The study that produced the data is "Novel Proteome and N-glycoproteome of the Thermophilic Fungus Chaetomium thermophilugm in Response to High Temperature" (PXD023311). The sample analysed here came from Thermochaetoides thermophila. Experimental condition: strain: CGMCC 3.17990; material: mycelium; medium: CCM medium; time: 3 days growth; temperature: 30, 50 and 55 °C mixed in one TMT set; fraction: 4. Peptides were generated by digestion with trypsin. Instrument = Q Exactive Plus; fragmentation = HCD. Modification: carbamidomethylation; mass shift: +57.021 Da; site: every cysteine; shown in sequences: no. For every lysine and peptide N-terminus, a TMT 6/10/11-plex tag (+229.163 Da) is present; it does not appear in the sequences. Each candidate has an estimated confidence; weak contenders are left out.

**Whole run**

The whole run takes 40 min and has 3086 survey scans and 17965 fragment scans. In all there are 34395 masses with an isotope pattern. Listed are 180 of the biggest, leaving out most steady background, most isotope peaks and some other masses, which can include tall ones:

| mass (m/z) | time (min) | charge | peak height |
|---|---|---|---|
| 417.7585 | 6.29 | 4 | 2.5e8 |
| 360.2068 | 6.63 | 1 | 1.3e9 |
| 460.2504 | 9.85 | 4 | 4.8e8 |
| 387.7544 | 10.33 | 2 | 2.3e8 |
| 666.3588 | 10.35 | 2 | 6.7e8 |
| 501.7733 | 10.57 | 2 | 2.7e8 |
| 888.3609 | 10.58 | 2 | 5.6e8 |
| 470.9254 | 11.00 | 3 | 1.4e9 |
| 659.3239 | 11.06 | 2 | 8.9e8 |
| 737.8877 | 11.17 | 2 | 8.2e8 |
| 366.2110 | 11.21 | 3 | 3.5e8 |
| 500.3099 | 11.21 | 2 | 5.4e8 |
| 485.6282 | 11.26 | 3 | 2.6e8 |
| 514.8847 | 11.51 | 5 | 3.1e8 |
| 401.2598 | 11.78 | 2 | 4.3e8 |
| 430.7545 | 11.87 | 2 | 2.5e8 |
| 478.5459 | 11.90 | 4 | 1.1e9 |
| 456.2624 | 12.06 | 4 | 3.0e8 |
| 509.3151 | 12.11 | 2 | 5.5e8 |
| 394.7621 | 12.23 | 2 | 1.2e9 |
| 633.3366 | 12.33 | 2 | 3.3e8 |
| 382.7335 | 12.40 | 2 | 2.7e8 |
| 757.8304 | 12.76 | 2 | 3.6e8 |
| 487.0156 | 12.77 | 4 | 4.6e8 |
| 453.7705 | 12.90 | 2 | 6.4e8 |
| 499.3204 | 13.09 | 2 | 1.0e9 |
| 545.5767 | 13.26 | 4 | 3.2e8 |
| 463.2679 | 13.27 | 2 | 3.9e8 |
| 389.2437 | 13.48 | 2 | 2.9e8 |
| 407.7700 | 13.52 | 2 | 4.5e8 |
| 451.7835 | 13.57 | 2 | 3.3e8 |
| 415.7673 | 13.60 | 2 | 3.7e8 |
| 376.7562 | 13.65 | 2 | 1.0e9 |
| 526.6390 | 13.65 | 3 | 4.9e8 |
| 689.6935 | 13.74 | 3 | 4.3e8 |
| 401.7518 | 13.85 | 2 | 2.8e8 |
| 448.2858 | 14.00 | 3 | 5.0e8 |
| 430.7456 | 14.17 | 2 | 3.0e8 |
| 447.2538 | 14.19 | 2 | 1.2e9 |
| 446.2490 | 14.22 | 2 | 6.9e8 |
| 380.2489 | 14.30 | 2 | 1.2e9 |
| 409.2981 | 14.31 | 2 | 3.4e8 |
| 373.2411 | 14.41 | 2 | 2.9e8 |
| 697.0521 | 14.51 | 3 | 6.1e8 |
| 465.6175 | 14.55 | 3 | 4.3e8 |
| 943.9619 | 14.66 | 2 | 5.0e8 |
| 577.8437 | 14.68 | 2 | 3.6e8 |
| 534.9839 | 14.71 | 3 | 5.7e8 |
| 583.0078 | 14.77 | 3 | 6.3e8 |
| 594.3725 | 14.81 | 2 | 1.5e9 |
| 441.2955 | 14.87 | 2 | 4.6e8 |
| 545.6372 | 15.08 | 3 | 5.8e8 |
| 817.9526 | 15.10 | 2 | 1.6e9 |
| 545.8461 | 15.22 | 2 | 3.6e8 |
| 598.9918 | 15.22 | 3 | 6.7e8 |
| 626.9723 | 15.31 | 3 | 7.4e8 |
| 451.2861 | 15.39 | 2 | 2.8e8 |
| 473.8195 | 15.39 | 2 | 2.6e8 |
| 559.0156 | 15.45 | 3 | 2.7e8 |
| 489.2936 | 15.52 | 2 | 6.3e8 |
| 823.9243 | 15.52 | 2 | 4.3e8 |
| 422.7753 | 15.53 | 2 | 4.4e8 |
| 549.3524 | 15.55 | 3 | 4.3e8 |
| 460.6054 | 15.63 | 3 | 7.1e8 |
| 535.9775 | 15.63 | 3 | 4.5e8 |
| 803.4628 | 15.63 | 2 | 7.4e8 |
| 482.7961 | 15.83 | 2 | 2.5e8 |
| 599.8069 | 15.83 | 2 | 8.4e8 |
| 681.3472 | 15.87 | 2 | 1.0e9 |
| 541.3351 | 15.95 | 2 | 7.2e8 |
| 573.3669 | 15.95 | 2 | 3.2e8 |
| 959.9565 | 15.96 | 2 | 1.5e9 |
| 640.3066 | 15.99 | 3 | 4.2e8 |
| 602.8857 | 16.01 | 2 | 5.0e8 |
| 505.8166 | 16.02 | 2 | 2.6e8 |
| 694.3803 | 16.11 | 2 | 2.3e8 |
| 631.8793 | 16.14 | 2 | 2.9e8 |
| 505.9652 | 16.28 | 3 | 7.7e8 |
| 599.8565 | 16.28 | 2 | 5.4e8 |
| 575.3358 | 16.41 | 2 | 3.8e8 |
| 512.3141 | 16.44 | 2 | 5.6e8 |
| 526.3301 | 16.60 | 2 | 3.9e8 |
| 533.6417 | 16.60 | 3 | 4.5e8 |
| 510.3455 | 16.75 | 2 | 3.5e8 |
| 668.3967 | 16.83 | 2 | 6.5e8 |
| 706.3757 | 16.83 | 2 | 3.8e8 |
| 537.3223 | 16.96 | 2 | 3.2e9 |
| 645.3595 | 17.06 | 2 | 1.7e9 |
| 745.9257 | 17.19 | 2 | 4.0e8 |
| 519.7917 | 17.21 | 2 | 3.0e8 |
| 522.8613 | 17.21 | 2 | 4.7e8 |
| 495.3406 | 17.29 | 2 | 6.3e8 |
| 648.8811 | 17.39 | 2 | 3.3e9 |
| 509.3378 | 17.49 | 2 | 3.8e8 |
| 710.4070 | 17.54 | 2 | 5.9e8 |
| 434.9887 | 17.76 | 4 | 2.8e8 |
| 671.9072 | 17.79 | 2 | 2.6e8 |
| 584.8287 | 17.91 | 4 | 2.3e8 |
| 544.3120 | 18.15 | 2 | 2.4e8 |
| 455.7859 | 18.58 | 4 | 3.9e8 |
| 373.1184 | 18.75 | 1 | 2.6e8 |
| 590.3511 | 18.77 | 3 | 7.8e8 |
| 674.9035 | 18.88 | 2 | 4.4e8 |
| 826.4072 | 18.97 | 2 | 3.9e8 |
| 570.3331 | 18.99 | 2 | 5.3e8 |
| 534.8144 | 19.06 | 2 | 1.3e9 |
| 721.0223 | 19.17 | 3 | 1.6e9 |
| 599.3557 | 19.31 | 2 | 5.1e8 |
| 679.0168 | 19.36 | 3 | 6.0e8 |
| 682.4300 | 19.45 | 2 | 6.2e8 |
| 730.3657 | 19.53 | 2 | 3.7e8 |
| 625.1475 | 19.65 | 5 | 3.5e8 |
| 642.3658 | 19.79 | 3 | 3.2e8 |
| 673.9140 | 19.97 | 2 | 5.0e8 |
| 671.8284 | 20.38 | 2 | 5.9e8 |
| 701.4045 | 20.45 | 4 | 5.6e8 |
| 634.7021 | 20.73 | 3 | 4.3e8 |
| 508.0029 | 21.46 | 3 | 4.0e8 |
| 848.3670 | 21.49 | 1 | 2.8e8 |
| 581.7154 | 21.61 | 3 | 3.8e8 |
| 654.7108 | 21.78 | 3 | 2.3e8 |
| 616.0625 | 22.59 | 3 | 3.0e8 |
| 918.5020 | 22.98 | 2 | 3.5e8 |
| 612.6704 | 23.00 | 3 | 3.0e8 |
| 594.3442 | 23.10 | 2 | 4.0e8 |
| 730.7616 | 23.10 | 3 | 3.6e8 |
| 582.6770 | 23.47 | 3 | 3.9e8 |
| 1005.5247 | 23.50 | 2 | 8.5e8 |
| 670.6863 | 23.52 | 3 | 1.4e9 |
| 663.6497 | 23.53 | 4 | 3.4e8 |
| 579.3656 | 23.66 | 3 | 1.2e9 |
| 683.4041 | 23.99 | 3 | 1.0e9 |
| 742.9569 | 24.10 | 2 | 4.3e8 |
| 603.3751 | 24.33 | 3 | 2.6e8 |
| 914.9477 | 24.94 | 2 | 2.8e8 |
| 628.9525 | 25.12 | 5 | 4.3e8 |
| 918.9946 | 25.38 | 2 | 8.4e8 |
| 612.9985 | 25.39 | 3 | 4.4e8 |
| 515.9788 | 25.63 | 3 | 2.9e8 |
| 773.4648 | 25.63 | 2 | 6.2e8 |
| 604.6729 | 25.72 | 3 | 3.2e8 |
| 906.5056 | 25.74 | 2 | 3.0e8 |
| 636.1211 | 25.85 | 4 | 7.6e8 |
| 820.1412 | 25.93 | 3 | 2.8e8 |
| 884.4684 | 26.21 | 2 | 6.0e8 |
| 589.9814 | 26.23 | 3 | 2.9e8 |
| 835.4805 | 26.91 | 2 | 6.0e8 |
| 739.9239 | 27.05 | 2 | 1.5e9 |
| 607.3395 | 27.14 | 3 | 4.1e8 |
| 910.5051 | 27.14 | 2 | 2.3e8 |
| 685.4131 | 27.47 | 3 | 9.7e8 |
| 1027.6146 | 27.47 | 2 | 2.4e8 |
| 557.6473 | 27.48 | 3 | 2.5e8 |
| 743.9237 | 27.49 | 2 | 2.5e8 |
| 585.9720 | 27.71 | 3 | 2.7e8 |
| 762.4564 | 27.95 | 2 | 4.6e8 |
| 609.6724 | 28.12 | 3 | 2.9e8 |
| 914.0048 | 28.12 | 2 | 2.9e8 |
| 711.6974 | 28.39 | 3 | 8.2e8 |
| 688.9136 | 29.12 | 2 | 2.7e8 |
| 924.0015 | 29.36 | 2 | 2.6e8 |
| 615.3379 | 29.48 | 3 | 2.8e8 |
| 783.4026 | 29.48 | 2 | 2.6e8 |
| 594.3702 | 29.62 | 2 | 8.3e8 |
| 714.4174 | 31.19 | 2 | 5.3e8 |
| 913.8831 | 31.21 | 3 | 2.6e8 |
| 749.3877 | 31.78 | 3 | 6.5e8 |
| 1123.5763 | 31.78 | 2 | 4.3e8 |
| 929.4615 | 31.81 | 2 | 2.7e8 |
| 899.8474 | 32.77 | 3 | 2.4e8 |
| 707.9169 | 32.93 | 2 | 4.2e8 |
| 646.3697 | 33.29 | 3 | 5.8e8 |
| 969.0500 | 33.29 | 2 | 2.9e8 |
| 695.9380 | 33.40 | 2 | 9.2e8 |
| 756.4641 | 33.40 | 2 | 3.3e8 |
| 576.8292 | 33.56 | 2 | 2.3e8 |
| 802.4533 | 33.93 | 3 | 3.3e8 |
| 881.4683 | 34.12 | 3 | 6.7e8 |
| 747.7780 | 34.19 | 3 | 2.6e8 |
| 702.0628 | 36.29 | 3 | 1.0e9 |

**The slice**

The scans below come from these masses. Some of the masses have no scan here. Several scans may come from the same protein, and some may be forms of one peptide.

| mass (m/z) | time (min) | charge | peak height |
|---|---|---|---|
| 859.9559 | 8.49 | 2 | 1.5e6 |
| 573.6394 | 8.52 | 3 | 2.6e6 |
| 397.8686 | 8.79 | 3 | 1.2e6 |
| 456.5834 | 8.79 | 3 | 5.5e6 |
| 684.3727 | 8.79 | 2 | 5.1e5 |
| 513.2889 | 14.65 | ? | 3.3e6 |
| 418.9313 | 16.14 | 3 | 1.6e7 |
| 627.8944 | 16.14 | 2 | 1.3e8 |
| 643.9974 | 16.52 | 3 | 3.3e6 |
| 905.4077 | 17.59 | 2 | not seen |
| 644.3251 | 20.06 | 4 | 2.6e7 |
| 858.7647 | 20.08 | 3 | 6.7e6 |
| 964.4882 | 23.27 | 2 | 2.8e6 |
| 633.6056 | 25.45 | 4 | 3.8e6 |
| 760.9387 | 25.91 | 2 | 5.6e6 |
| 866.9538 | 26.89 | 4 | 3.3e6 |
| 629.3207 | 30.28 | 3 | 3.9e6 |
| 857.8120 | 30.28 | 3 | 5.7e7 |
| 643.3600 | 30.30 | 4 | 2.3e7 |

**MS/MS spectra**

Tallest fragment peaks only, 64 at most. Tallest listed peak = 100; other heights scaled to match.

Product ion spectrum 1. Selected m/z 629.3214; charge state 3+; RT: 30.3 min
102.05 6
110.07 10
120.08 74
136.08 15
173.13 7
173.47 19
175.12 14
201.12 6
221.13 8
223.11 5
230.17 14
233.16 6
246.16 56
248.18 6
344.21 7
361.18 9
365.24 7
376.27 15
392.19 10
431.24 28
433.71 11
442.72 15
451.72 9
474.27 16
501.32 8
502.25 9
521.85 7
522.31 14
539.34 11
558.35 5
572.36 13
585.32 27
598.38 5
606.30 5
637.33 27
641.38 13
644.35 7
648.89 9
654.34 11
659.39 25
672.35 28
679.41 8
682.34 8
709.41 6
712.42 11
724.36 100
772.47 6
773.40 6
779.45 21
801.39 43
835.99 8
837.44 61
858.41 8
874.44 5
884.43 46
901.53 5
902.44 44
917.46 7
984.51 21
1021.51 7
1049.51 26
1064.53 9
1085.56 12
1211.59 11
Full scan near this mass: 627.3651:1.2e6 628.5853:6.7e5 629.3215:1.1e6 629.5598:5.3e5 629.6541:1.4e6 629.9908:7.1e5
Plausible peptides:
  NSPGSETFLSYLDAR 99%
Protein: DMAP1-binding domain-containing protein (CTHT_0022200, G0S415, Chaetomium thermophilum)
Fragment annotation: y(1) 175.12, y(2) 246.16, y(3) 361.18, y(4) 474.27, y(5) 637.33, y(6) 724.36, y(7) 837.44, y(8) 984.51, y(9) 1085.56, b(1) 344.21, b(2) 431.24, b(4) 585.32, b(5) 672.35, b(6) 801.39, b(7) 902.44, b(8) 1049.51, b(5)-H2O 654.34, b(7)-H2O 884.43, a(5) 644.35, a(6) 773.40, a(7) 874.44, a(8) 1021.51, internal LS-CO 173.13, internal LS 201.12, Imm-E 102.05, Imm-F 120.08, Imm-Y 136.08, intact tag 230.17

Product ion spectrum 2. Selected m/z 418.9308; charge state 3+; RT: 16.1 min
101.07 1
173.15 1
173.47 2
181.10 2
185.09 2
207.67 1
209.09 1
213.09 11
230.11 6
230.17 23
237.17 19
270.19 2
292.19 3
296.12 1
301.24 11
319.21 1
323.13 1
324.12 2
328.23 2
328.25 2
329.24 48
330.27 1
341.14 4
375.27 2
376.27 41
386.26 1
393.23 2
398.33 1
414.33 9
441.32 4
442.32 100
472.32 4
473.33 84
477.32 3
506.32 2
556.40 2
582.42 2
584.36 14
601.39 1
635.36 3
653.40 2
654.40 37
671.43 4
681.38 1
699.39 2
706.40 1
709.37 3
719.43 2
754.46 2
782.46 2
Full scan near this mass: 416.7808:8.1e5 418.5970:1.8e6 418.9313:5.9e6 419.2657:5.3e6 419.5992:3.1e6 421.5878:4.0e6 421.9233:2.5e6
Plausible peptides:
  VIPDQPK 99%
Protein: NADH-ubiquinone oxidoreductase (CTHT_0010950, G0S0R3, Chaetomium thermophilum)
Fragment annotation: y(1) 376.27, y(2) 473.33, y(2) 2+ 237.17, y(3) 601.39, b(1) 329.24, b(2) 442.32, b(4) 654.40, b(5) 782.46, y(3)-NH3 584.36, y(4)-NH3 699.39, a(1) 301.24, a(2) 414.33, a(5) 754.46, internal PD-CO 185.09, internal PD 213.09, internal PDQ 341.14, Imm-Q 101.07, intact tag 230.17

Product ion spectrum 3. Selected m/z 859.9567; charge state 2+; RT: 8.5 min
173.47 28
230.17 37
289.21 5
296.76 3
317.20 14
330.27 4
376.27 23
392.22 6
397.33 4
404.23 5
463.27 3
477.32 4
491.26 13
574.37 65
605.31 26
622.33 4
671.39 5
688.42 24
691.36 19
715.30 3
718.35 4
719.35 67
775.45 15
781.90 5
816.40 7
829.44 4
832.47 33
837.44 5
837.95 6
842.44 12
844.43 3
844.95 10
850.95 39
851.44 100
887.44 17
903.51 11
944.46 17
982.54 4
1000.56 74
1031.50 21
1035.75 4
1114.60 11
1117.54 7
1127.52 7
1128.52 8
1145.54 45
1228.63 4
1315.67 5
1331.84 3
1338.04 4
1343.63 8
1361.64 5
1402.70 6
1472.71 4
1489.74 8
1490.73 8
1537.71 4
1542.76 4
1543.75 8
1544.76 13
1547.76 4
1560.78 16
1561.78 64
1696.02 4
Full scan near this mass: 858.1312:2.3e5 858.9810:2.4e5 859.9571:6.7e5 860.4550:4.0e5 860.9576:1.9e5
Plausible peptides:
  SSSNNPAGSNPTK 99%
Protein: Uncharacterized protein (CTHT_0070440, G0SHL3, Chaetomium thermophilum)
Fragment annotation: y(1) 376.27, y(2) 477.32, y(3) 574.37, y(4) 688.42, y(5) 775.45, y(6) 832.47, y(7) 903.51, y(8) 1000.56, y(9) 1114.60, y(10) 1228.63, y(11) 1315.67, y(12) 1402.70, b(1) 317.20, b(2) 404.23, b(3) 491.26, b(4) 605.31, b(5) 719.35, b(6) 816.40, b(7) 887.44, b(8) 944.46, b(9) 1031.50, b(10) 1145.54, b(12) 1343.63, y(4)-NH3 671.39, y(8)-H2O 982.54, b(10)-H2O 1127.52, a(1) 289.21, a(3) 463.27, a(5) 691.36, a(10) 1117.54, parent-H2O 2+ 850.95, parent-NH3 2+ 851.44, intact tag 230.17, b(10)-H2O isotope 1128.52

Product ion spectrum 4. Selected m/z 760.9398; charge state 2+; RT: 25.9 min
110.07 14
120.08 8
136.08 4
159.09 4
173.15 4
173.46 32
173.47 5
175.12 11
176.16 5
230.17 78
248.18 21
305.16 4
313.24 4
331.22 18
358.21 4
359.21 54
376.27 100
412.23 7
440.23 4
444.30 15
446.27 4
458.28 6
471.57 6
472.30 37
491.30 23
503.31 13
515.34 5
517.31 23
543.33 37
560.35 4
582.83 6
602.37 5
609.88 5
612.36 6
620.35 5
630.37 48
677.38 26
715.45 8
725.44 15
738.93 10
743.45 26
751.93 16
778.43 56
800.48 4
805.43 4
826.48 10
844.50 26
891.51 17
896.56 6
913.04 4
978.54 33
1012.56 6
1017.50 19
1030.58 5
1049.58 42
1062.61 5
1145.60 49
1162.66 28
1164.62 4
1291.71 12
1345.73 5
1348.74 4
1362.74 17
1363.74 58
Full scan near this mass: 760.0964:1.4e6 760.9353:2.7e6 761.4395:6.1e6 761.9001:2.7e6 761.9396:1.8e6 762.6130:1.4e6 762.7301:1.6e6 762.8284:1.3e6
Plausible peptides:
  EIASITWDK 99%
Protein: DMAP1-binding domain-containing protein (CTHT_0022200, G0S415, Chaetomium thermophilum)
Fragment annotation: y(1) 376.27, y(2) 491.30, y(3) 677.38, y(4) 778.43, y(5) 891.51, y(6) 978.54, y(7) 1049.58, y(8) 1162.66, b(1) 359.21, b(2) 472.30, b(3) 543.33, b(4) 630.37, b(5) 743.45, b(6) 844.50, b(7) 1030.58, b(8) 1145.60, b(4)-H2O 612.36, b(5)-H2O 725.44, b(6)-H2O 826.48, b(7)-H2O 1012.56, a(1) 331.22, a(2) 444.30, a(3) 515.34, a(4) 602.37, a(5) 715.45, parent-H2O 2+ 751.93, Imm-W 159.09, intact tag 230.17

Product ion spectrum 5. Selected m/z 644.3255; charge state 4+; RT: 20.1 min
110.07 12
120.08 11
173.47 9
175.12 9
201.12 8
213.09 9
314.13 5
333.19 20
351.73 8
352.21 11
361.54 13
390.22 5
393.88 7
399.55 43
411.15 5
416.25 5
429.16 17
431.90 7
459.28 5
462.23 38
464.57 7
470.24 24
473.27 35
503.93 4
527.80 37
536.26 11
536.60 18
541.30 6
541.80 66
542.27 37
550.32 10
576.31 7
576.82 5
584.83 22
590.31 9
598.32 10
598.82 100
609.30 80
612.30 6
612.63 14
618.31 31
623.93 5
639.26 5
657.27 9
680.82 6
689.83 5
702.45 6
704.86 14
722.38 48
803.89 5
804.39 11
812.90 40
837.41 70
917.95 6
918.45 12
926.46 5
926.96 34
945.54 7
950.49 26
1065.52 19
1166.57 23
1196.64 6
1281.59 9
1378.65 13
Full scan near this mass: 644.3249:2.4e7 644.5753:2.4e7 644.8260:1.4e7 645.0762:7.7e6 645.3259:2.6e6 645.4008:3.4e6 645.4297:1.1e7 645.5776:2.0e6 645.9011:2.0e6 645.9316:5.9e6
Plausible peptides:
  KDENHNPDTDLDLFESAR 99%
Protein: Uncharacterized protein (CTHT_0070440, G0SHL3, Chaetomium thermophilum)
Fragment annotation: y(1) 175.12, y(3) 333.19, y(4) 462.23, y(5) 609.30, y(6) 722.38, y(7) 837.41, y(8) 950.49, y(9) 1065.52, y(10) 1166.57, y(11) 1281.59, y(12) 1378.65, y(12) 2+ 689.83, b(2) 702.45, b(2) 2+ 351.73, b(3) 2+ 416.25, b(4) 945.54, b(4) 2+ 473.27, b(5) 2+ 541.80, b(5) 3+ 361.54, b(6) 1196.64, b(6) 2+ 598.82, b(6) 3+ 399.55, b(7) 3+ 431.90, b(8) 2+ 704.86, b(8) 3+ 470.24, b(9) 3+ 503.93, b(10) 2+ 812.90, b(10) 3+ 542.27, b(12) 2+ 926.96, b(12) 3+ 618.31, y(12)-H2O 2+ 680.82, b(6)-NH3 2+ 590.31, b(10)-H2O 2+ 803.89, b(10)-NH3 2+ 804.39, b(12)-H2O 2+ 917.95, b(12)-NH3 2+ 918.45, internal PD 213.09, internal PDT 314.13, internal PDTD 429.16, internal PDTDLD 657.27, Imm-H 110.07, Imm-F 120.08

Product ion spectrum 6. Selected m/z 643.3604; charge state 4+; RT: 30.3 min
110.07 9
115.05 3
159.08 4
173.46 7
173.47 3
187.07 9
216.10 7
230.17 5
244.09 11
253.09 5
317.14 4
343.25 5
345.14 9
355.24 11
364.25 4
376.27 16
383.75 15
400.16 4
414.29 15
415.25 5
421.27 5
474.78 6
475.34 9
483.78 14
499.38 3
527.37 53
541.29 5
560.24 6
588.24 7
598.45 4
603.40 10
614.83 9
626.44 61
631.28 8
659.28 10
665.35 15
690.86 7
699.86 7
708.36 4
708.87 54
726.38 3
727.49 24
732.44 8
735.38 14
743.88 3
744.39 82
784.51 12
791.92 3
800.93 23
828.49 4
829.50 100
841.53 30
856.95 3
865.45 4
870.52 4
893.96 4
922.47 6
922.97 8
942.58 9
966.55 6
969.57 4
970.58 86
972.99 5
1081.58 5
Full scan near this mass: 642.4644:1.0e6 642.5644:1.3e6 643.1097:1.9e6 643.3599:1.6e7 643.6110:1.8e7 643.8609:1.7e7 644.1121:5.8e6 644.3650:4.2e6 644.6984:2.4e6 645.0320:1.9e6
Plausible peptides:
  LALVTGGEIASTFDHPEQVK 99%
Protein: T-complex protein 1 subunit beta (CTHT_0000220, G0RXS5, Chaetomium thermophilum)
Fragment annotation: y(1) 376.27, y(2) 475.34, y(3) 603.40, y(4) 732.44, y(5) 829.50, y(5) 2+ 415.25, y(6) 966.55, y(6) 2+ 483.78, y(7) 1081.58, y(7) 2+ 541.29, y(8) 2+ 614.83, y(9) 2+ 665.35, y(10) 2+ 708.87, y(11) 2+ 744.39, y(12) 2+ 800.93, y(13) 2+ 865.45, y(14) 2+ 893.96, y(15) 2+ 922.47, y(16) 2+ 972.99, b(1) 343.25, b(2) 414.29, b(3) 527.37, b(4) 626.44, b(5) 727.49, b(6) 784.51, b(7) 841.53, b(8) 970.58, y(6)-H2O 2+ 474.78, y(10)-H2O 2+ 699.86, y(11)-H2O 2+ 735.38, y(12)-H2O 2+ 791.92, a(3) 499.38, a(4) 598.45, a(8) 942.58, internal GG 115.05, internal TG 159.08, internal GE 187.07, internal TGG 216.10, internal GGE 244.09, internal DH 253.09, internal TGGE 345.14, internal FDH 400.16, Imm-H 110.07, intact tag 230.17, y(15) 2+ isotope 922.97

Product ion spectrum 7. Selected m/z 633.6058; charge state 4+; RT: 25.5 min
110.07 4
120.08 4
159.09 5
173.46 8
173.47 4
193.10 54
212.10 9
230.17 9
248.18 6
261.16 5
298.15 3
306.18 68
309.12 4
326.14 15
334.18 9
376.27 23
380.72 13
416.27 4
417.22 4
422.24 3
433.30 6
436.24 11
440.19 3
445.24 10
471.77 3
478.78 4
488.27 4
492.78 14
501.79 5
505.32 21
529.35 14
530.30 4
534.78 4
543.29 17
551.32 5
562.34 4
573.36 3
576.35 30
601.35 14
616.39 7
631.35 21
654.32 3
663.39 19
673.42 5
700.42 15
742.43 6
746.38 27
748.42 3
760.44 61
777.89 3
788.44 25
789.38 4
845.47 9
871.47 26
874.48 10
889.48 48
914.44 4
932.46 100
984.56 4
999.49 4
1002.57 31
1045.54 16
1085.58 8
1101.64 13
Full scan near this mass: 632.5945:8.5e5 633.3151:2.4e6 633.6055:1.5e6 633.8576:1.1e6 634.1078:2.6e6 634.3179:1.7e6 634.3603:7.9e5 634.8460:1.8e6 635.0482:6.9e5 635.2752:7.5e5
Plausible peptides: no confident match

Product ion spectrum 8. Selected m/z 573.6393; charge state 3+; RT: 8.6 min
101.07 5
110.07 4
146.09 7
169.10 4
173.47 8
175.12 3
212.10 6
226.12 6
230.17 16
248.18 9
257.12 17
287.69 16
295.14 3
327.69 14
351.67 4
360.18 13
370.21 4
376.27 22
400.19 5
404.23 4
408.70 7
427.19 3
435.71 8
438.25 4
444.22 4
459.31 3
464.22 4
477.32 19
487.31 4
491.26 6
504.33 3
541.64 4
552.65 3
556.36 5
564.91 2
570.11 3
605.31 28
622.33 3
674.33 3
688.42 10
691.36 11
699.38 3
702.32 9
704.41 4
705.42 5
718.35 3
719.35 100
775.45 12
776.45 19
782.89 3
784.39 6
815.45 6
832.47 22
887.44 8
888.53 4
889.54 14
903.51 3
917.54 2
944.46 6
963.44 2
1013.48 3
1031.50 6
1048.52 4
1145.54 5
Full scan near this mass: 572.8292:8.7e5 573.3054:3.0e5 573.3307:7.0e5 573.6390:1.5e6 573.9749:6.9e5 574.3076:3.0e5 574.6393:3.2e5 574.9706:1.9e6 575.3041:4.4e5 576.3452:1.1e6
The same neutral mass as scan 3, in a different charge state and at about the same time. The peaks in common include scan 3's b(9), b(10), y(1), y(2), y(4), y(5), y(6) and y(7).
Plausible peptides:
  SSSNNPAGSNPTK 99%
Protein: Uncharacterized protein (CTHT_0070440, G0SHL3, Chaetomium thermophilum)
Fragment annotation: y(1) 376.27, y(2) 477.32, y(3) 2+ 287.69, y(4) 688.42, y(5) 775.45, y(6) 832.47, y(7) 903.51, b(2) 404.23, b(3) 491.26, b(4) 605.31, b(5) 719.35, b(7) 887.44, b(8) 944.46, b(9) 1031.50, b(10) 1145.54, y(2)-H2O 459.31, y(3)-H2O 556.36, y(6)-NH3 815.45, b(5)-NH3 702.32, b(9)-H2O 1013.48, a(5) 691.36, internal PA 169.10, internal NP 212.10, internal PAG 226.12, internal PAGSN 427.19, intact tag 230.17

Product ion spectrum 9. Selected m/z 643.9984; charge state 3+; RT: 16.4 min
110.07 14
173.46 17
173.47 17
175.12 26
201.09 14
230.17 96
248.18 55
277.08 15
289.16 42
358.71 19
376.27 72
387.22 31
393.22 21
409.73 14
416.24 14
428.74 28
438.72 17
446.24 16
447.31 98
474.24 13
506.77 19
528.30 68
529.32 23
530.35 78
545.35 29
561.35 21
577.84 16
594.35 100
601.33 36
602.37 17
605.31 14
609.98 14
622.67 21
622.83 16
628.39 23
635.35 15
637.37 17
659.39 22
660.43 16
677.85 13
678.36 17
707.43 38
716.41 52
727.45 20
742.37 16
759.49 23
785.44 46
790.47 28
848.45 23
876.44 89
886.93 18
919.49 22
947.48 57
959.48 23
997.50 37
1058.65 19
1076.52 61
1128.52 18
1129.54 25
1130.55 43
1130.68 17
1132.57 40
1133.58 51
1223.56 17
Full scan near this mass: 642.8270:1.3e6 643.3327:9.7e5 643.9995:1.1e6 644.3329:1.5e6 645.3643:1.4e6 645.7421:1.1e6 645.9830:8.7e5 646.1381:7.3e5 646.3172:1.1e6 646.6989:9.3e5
Plausible peptides:
  TTLGGGCAEM[Oxidation]IM[Oxidation]AK 99%
Protein: T-complex protein 1 subunit beta (CTHT_0000220, G0RXS5, Chaetomium thermophilum)
Fragment annotation: y(1) 376.27, y(2) 447.31, y(3) 594.35, y(4) 707.43, b(3) 545.35, b(4) 602.37, b(5) 659.39, b(6) 716.41, b(7) 876.44, b(8) 947.48, b(9) 1076.52, b(10) 1223.56, y(3)-CH4SO 530.35, y(3)-NH3 2+ 289.16, y(5)-CH4SO 790.47, a(7) 848.45, a(8) 919.49, parent-CH4SO 3+ 622.67, intact tag 230.17

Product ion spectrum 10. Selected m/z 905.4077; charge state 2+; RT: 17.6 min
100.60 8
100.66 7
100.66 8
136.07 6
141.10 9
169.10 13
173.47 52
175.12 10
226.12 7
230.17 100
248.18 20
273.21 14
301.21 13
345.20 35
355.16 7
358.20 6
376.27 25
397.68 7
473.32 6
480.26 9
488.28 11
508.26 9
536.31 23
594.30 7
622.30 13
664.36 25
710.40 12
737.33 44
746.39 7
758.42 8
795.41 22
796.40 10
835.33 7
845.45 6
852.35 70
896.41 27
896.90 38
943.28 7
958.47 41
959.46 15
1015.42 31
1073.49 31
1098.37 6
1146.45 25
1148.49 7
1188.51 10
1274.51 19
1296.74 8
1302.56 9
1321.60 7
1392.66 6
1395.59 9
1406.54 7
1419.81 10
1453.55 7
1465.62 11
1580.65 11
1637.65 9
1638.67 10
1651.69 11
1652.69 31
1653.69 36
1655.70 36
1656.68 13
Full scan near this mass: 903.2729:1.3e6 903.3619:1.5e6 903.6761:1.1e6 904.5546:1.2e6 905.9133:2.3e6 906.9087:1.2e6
Plausible peptides:
  DYNDDYMQCK 99%
Protein: NADH-ubiquinone oxidoreductase (CTHT_0010950, G0S0R3, Chaetomium thermophilum)
Fragment annotation: y(1) 376.27, y(2) 536.31, y(3) 664.36, y(4) 795.41, y(5) 958.47, y(6) 1073.49, y(7) 1188.51, y(8) 1302.56, y(9) 1465.62, b(1) 345.20, b(2) 508.26, b(3) 622.30, b(4) 737.33, b(5) 852.35, b(6) 1015.42, b(7) 1146.45, b(8) 1274.51, b(5)-NH3 835.33, a(2) 480.26, a(3) 594.30, parent-H2O 2+ 896.41, parent-NH3 2+ 896.90, Imm-Y 136.07, intact tag 230.17

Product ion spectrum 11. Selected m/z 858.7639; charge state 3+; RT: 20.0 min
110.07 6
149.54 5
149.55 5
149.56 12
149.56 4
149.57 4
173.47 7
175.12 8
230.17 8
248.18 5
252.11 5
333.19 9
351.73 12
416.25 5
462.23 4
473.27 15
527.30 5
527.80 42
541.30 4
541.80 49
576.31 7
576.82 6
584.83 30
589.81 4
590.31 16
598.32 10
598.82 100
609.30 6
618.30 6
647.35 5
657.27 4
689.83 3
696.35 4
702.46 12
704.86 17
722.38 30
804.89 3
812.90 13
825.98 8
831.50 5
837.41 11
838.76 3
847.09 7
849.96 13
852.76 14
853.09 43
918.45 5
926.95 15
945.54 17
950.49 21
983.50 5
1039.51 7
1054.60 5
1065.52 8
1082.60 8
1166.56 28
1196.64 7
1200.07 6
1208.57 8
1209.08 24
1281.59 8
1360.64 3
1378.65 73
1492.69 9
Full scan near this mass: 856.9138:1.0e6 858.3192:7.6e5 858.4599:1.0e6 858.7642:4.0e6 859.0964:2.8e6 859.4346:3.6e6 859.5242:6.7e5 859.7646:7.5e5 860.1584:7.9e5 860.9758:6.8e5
Same neutral mass as scan 5, in a different charge state and at about the same time. Shared peaks include scan 5's y(6), y(7), y(8), y(9), y(10), y(11), y(12) and y(12) 2+.
Plausible peptides:
  KDENHNPDTDLDLFESAR 99%
Protein: Uncharacterized protein (CTHT_0070440, G0SHL3, Chaetomium thermophilum)
Fragment annotation: y(1) 175.12, y(3) 333.19, y(4) 462.23, y(5) 609.30, y(6) 722.38, y(7) 837.41, y(8) 950.49, y(9) 1065.52, y(10) 1166.56, y(11) 1281.59, y(12) 1378.65, y(12) 2+ 689.83, y(13) 1492.69, b(2) 702.46, b(2) 2+ 351.73, b(3) 831.50, b(3) 2+ 416.25, b(4) 945.54, b(4) 2+ 473.27, b(5) 1082.60, b(5) 2+ 541.80, b(6) 1196.64, b(6) 2+ 598.82, b(7) 2+ 647.35, b(8) 2+ 704.86, b(10) 2+ 812.90, b(12) 2+ 926.95, b(13) 2+ 983.50, y(12)-H2O 1360.64, b(6)-H2O 2+ 589.81, b(6)-NH3 2+ 590.31, b(8)-NH3 2+ 696.35, b(12)-NH3 2+ 918.45, a(5) 1054.60, parent-H2O 3+ 852.76, parent-NH3 3+ 853.09, internal NH 252.11, internal PDTDLD 657.27, Imm-H 110.07, intact tag 230.17

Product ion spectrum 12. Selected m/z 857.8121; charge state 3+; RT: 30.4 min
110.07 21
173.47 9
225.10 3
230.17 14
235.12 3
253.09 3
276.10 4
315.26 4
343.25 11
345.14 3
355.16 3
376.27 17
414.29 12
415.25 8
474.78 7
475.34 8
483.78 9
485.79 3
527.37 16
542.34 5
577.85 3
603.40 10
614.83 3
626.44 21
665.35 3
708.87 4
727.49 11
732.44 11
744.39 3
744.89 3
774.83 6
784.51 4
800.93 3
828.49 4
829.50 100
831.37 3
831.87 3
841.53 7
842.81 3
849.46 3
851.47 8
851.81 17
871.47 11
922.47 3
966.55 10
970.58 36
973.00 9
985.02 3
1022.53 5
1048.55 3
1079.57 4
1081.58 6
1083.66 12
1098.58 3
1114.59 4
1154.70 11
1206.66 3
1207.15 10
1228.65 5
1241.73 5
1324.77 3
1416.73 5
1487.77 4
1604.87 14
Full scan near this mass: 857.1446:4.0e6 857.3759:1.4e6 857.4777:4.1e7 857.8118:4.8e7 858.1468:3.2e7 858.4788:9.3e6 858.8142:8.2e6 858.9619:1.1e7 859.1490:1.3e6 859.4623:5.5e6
Plausible peptides:
  LALVTGGEIASTFDHPEQVK with an M+1 precursor 99%
Protein: T-complex protein 1 subunit beta (CTHT_0000220, G0RXS5, Chaetomium thermophilum)
Fragment annotation: y(1) 376.27, y(2) 475.34, y(3) 603.40, y(4) 732.44, y(5) 829.50, y(5) 2+ 415.25, y(6) 966.55, y(6) 2+ 483.78, y(7) 1081.58, y(8) 1228.65, y(8) 2+ 614.83, y(9) 2+ 665.35, y(10) 1416.73, y(10) 2+ 708.87, y(11) 1487.77, y(11) 2+ 744.39, y(12) 2+ 800.93, y(15) 2+ 922.47, y(16) 2+ 973.00, y(17) 2+ 1022.53, y(19) 2+ 1114.59, b(1) 343.25, b(2) 414.29, b(3) 527.37, b(4) 626.44, b(5) 727.49, b(6) 784.51, b(7) 841.53, b(8) 970.58, b(9) 1083.66, b(10) 1154.70, b(11) 1241.73, b(14) 1604.87, b(15) 2+ 871.47, b(18) 2+ 1048.55, y(6)-H2O 2+ 474.78, b(12)-H2O 1324.77, a(1) 315.26, parent-H2O 3+ 851.47, parent-NH3 3+ 851.81, internal DH-CO 225.10, internal HP 235.12, internal DH 253.09, internal TGGE 345.14, internal PEQ 355.16, Imm-H 110.07, intact tag 230.17, y(11) 2+ isotope 744.89

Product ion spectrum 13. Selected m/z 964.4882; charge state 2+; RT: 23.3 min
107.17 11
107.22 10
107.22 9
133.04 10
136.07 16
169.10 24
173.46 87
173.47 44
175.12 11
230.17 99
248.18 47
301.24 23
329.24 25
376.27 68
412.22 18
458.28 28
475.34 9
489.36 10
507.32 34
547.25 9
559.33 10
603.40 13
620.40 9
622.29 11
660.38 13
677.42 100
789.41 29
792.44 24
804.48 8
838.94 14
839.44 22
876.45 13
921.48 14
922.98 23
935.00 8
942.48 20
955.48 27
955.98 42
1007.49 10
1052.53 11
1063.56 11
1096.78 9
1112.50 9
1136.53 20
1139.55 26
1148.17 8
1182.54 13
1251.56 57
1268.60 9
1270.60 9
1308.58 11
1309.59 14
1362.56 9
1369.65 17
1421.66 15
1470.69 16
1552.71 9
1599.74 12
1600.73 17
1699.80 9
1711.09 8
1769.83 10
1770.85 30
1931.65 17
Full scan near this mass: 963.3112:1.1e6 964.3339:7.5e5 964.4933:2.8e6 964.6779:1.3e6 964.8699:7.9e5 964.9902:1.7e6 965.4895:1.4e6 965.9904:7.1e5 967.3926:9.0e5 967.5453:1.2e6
Plausible peptides:
  VETTESMEDGLMK 99%
Protein: Uncharacterized protein (CTHT_0070440, G0SHL3, Chaetomium thermophilum)
Fragment annotation: y(1) 376.27, y(2) 507.32, y(3) 620.40, y(4) 677.42, y(5) 792.44, y(6) 921.48, y(7) 1052.53, y(8) 1139.55, y(9) 1268.60, y(10) 1369.65, y(11) 1470.69, y(12) 1599.74, b(1) 329.24, b(2) 458.28, b(3) 559.33, b(4) 660.38, b(5) 789.41, b(6) 876.45, b(7) 1007.49, b(8) 1136.53, b(9) 1251.56, b(10) 1308.58, b(11) 1421.66, b(12) 1552.71, a(1) 301.24, parent-H2O 2+ 955.48, parent-NH3 2+ 955.98, intact tag 230.17, b(10) isotope 1309.59, y(12) isotope 1600.73

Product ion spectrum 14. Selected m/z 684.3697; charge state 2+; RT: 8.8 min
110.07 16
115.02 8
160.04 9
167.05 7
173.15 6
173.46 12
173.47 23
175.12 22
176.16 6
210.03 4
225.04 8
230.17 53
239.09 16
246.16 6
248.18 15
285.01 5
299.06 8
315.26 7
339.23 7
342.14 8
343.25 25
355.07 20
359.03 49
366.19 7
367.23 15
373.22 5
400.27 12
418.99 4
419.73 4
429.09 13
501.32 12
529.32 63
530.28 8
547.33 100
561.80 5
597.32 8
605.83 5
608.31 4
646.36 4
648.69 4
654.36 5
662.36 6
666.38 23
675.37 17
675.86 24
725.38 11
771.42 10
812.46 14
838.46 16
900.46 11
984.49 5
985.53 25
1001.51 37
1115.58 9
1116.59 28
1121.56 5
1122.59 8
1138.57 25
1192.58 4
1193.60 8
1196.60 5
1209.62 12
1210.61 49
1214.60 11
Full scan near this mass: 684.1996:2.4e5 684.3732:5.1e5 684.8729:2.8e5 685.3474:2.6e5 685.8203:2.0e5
Plausible peptides:
  HTEQIFHAR 99%
Protein: DMAP1-binding domain-containing protein (CTHT_0022200, G0S415, Chaetomium thermophilum)
Fragment annotation: y(1) 175.12, y(2) 246.16, y(4) 530.28, y(6) 771.42, y(7) 900.46, y(8) 1001.51, b(1) 367.23, b(3) 597.32, b(4) 725.38, b(5) 838.46, b(5) 2+ 419.73, b(6) 985.53, b(7) 1122.59, b(7) 2+ 561.80, y(3)-NH3 366.19, y(8)-NH3 984.49, a(1) 339.23, parent-H2O 2+ 675.37, parent-NH3 2+ 675.86, Imm-H 110.07, intact tag 230.17

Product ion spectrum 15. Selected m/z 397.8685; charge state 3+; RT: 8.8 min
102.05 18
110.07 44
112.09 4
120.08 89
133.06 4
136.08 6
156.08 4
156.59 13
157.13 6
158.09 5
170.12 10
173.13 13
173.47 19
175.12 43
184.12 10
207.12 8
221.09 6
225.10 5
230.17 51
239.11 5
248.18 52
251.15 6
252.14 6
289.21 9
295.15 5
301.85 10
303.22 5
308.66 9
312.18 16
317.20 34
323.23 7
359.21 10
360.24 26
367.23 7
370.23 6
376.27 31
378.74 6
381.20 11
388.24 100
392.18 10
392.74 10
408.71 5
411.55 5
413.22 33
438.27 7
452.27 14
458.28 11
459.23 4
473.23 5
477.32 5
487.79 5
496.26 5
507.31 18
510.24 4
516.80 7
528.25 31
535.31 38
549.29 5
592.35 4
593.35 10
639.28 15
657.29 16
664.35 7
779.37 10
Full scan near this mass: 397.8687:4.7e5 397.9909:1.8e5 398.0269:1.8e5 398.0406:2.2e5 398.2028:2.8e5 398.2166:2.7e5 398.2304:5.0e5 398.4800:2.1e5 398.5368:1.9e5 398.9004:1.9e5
Plausible peptides:
  SAFEDTHR 99%
Protein: Uncharacterized protein (CTHT_0070440, G0SHL3, Chaetomium thermophilum)
Fragment annotation: y(1) 175.12, y(2) 312.18, y(2) 2+ 156.59, y(3) 413.22, y(3) 2+ 207.12, y(4) 528.25, y(5) 657.29, b(1) 317.20, b(2) 388.24, b(3) 535.31, b(4) 664.35, b(5) 779.37, y(1)-NH3 158.09, y(2)-NH3 295.15, y(4)-H2O 510.24, y(5)-H2O 639.28, b(2)-H2O 370.23, a(1) 289.21, a(2) 360.24, a(3) 507.31, internal TH 239.11, Imm-E 102.05, Imm-H 110.07, Imm-R-NH3 112.09, Imm-F 120.08, intact tag 230.17

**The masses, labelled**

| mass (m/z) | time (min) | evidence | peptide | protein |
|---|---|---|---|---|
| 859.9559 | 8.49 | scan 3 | SSSNNPAGSNPTK | Uncharacterized protein (G0SHL3) |
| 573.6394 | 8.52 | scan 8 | SSSNNPAGSNPTK | Uncharacterized protein (G0SHL3) |
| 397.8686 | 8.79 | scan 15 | SAFEDTHR | Uncharacterized protein (G0SHL3) |
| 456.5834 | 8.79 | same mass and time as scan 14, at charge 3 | HTEQIFHAR | DMAP1-binding domain-containing protein (G0S415) |
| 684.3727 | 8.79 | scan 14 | HTEQIFHAR | DMAP1-binding domain-containing protein (G0S415) |
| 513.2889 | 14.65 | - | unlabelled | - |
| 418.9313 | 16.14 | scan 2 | VIPDQPK | NADH-ubiquinone oxidoreductase (G0S0R3) |
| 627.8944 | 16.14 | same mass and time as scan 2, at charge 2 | VIPDQPK | NADH-ubiquinone oxidoreductase (G0S0R3) |
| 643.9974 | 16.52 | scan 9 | TTLGGGCAEM[Oxidation]IM[Oxidation]AK | T-complex protein 1 subunit beta (G0RXS5) |
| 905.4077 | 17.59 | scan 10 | DYNDDYMQCK | NADH-ubiquinone oxidoreductase (G0S0R3) |
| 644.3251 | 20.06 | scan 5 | KDENHNPDTDLDLFESAR | Uncharacterized protein (G0SHL3) |
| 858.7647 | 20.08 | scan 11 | KDENHNPDTDLDLFESAR | Uncharacterized protein (G0SHL3) |
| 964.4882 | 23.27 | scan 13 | VETTESMEDGLMK | Uncharacterized protein (G0SHL3) |
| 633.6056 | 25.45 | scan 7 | unlabelled | - |
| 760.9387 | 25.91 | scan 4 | EIASITWDK | DMAP1-binding domain-containing protein (G0S415) |
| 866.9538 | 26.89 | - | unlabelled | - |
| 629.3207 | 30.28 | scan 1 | NSPGSETFLSYLDAR | DMAP1-binding domain-containing protein (G0S415) |
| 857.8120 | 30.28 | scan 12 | LALVTGGEIASTFDHPEQVK with an M+1 precursor | T-complex protein 1 subunit beta (G0RXS5) |
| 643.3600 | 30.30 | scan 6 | LALVTGGEIASTFDHPEQVK | T-complex protein 1 subunit beta (G0RXS5) |

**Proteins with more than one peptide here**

- Scans 1, 4 and 14: 3 peptides of DMAP1-binding domain-containing protein (CTHT_0022200, G0S415, Chaetomium thermophilum). These scans cover residues 300-308, 494-508 and 786-794 of its 1799 residues.
- Scans 2 and 10: 2 peptides of NADH-ubiquinone oxidoreductase (CTHT_0010950, G0S0R3, Chaetomium thermophilum). These scans cover residues 49-58 and 132-138 of its 186 residues.
- Scans 3, 5, 8, 11, 13 and 15: 4 peptides of Uncharacterized protein (CTHT_0070440, G0SHL3, Chaetomium thermophilum). These scans cover residues 342-367 and 395-420 of its 497 residues.
- Scans 6, 9 and 12: 2 peptides of T-complex protein 1 subunit beta (CTHT_0000220, G0RXS5, Chaetomium thermophilum). These scans cover residues 320-339 and 403-416 of its 530 residues.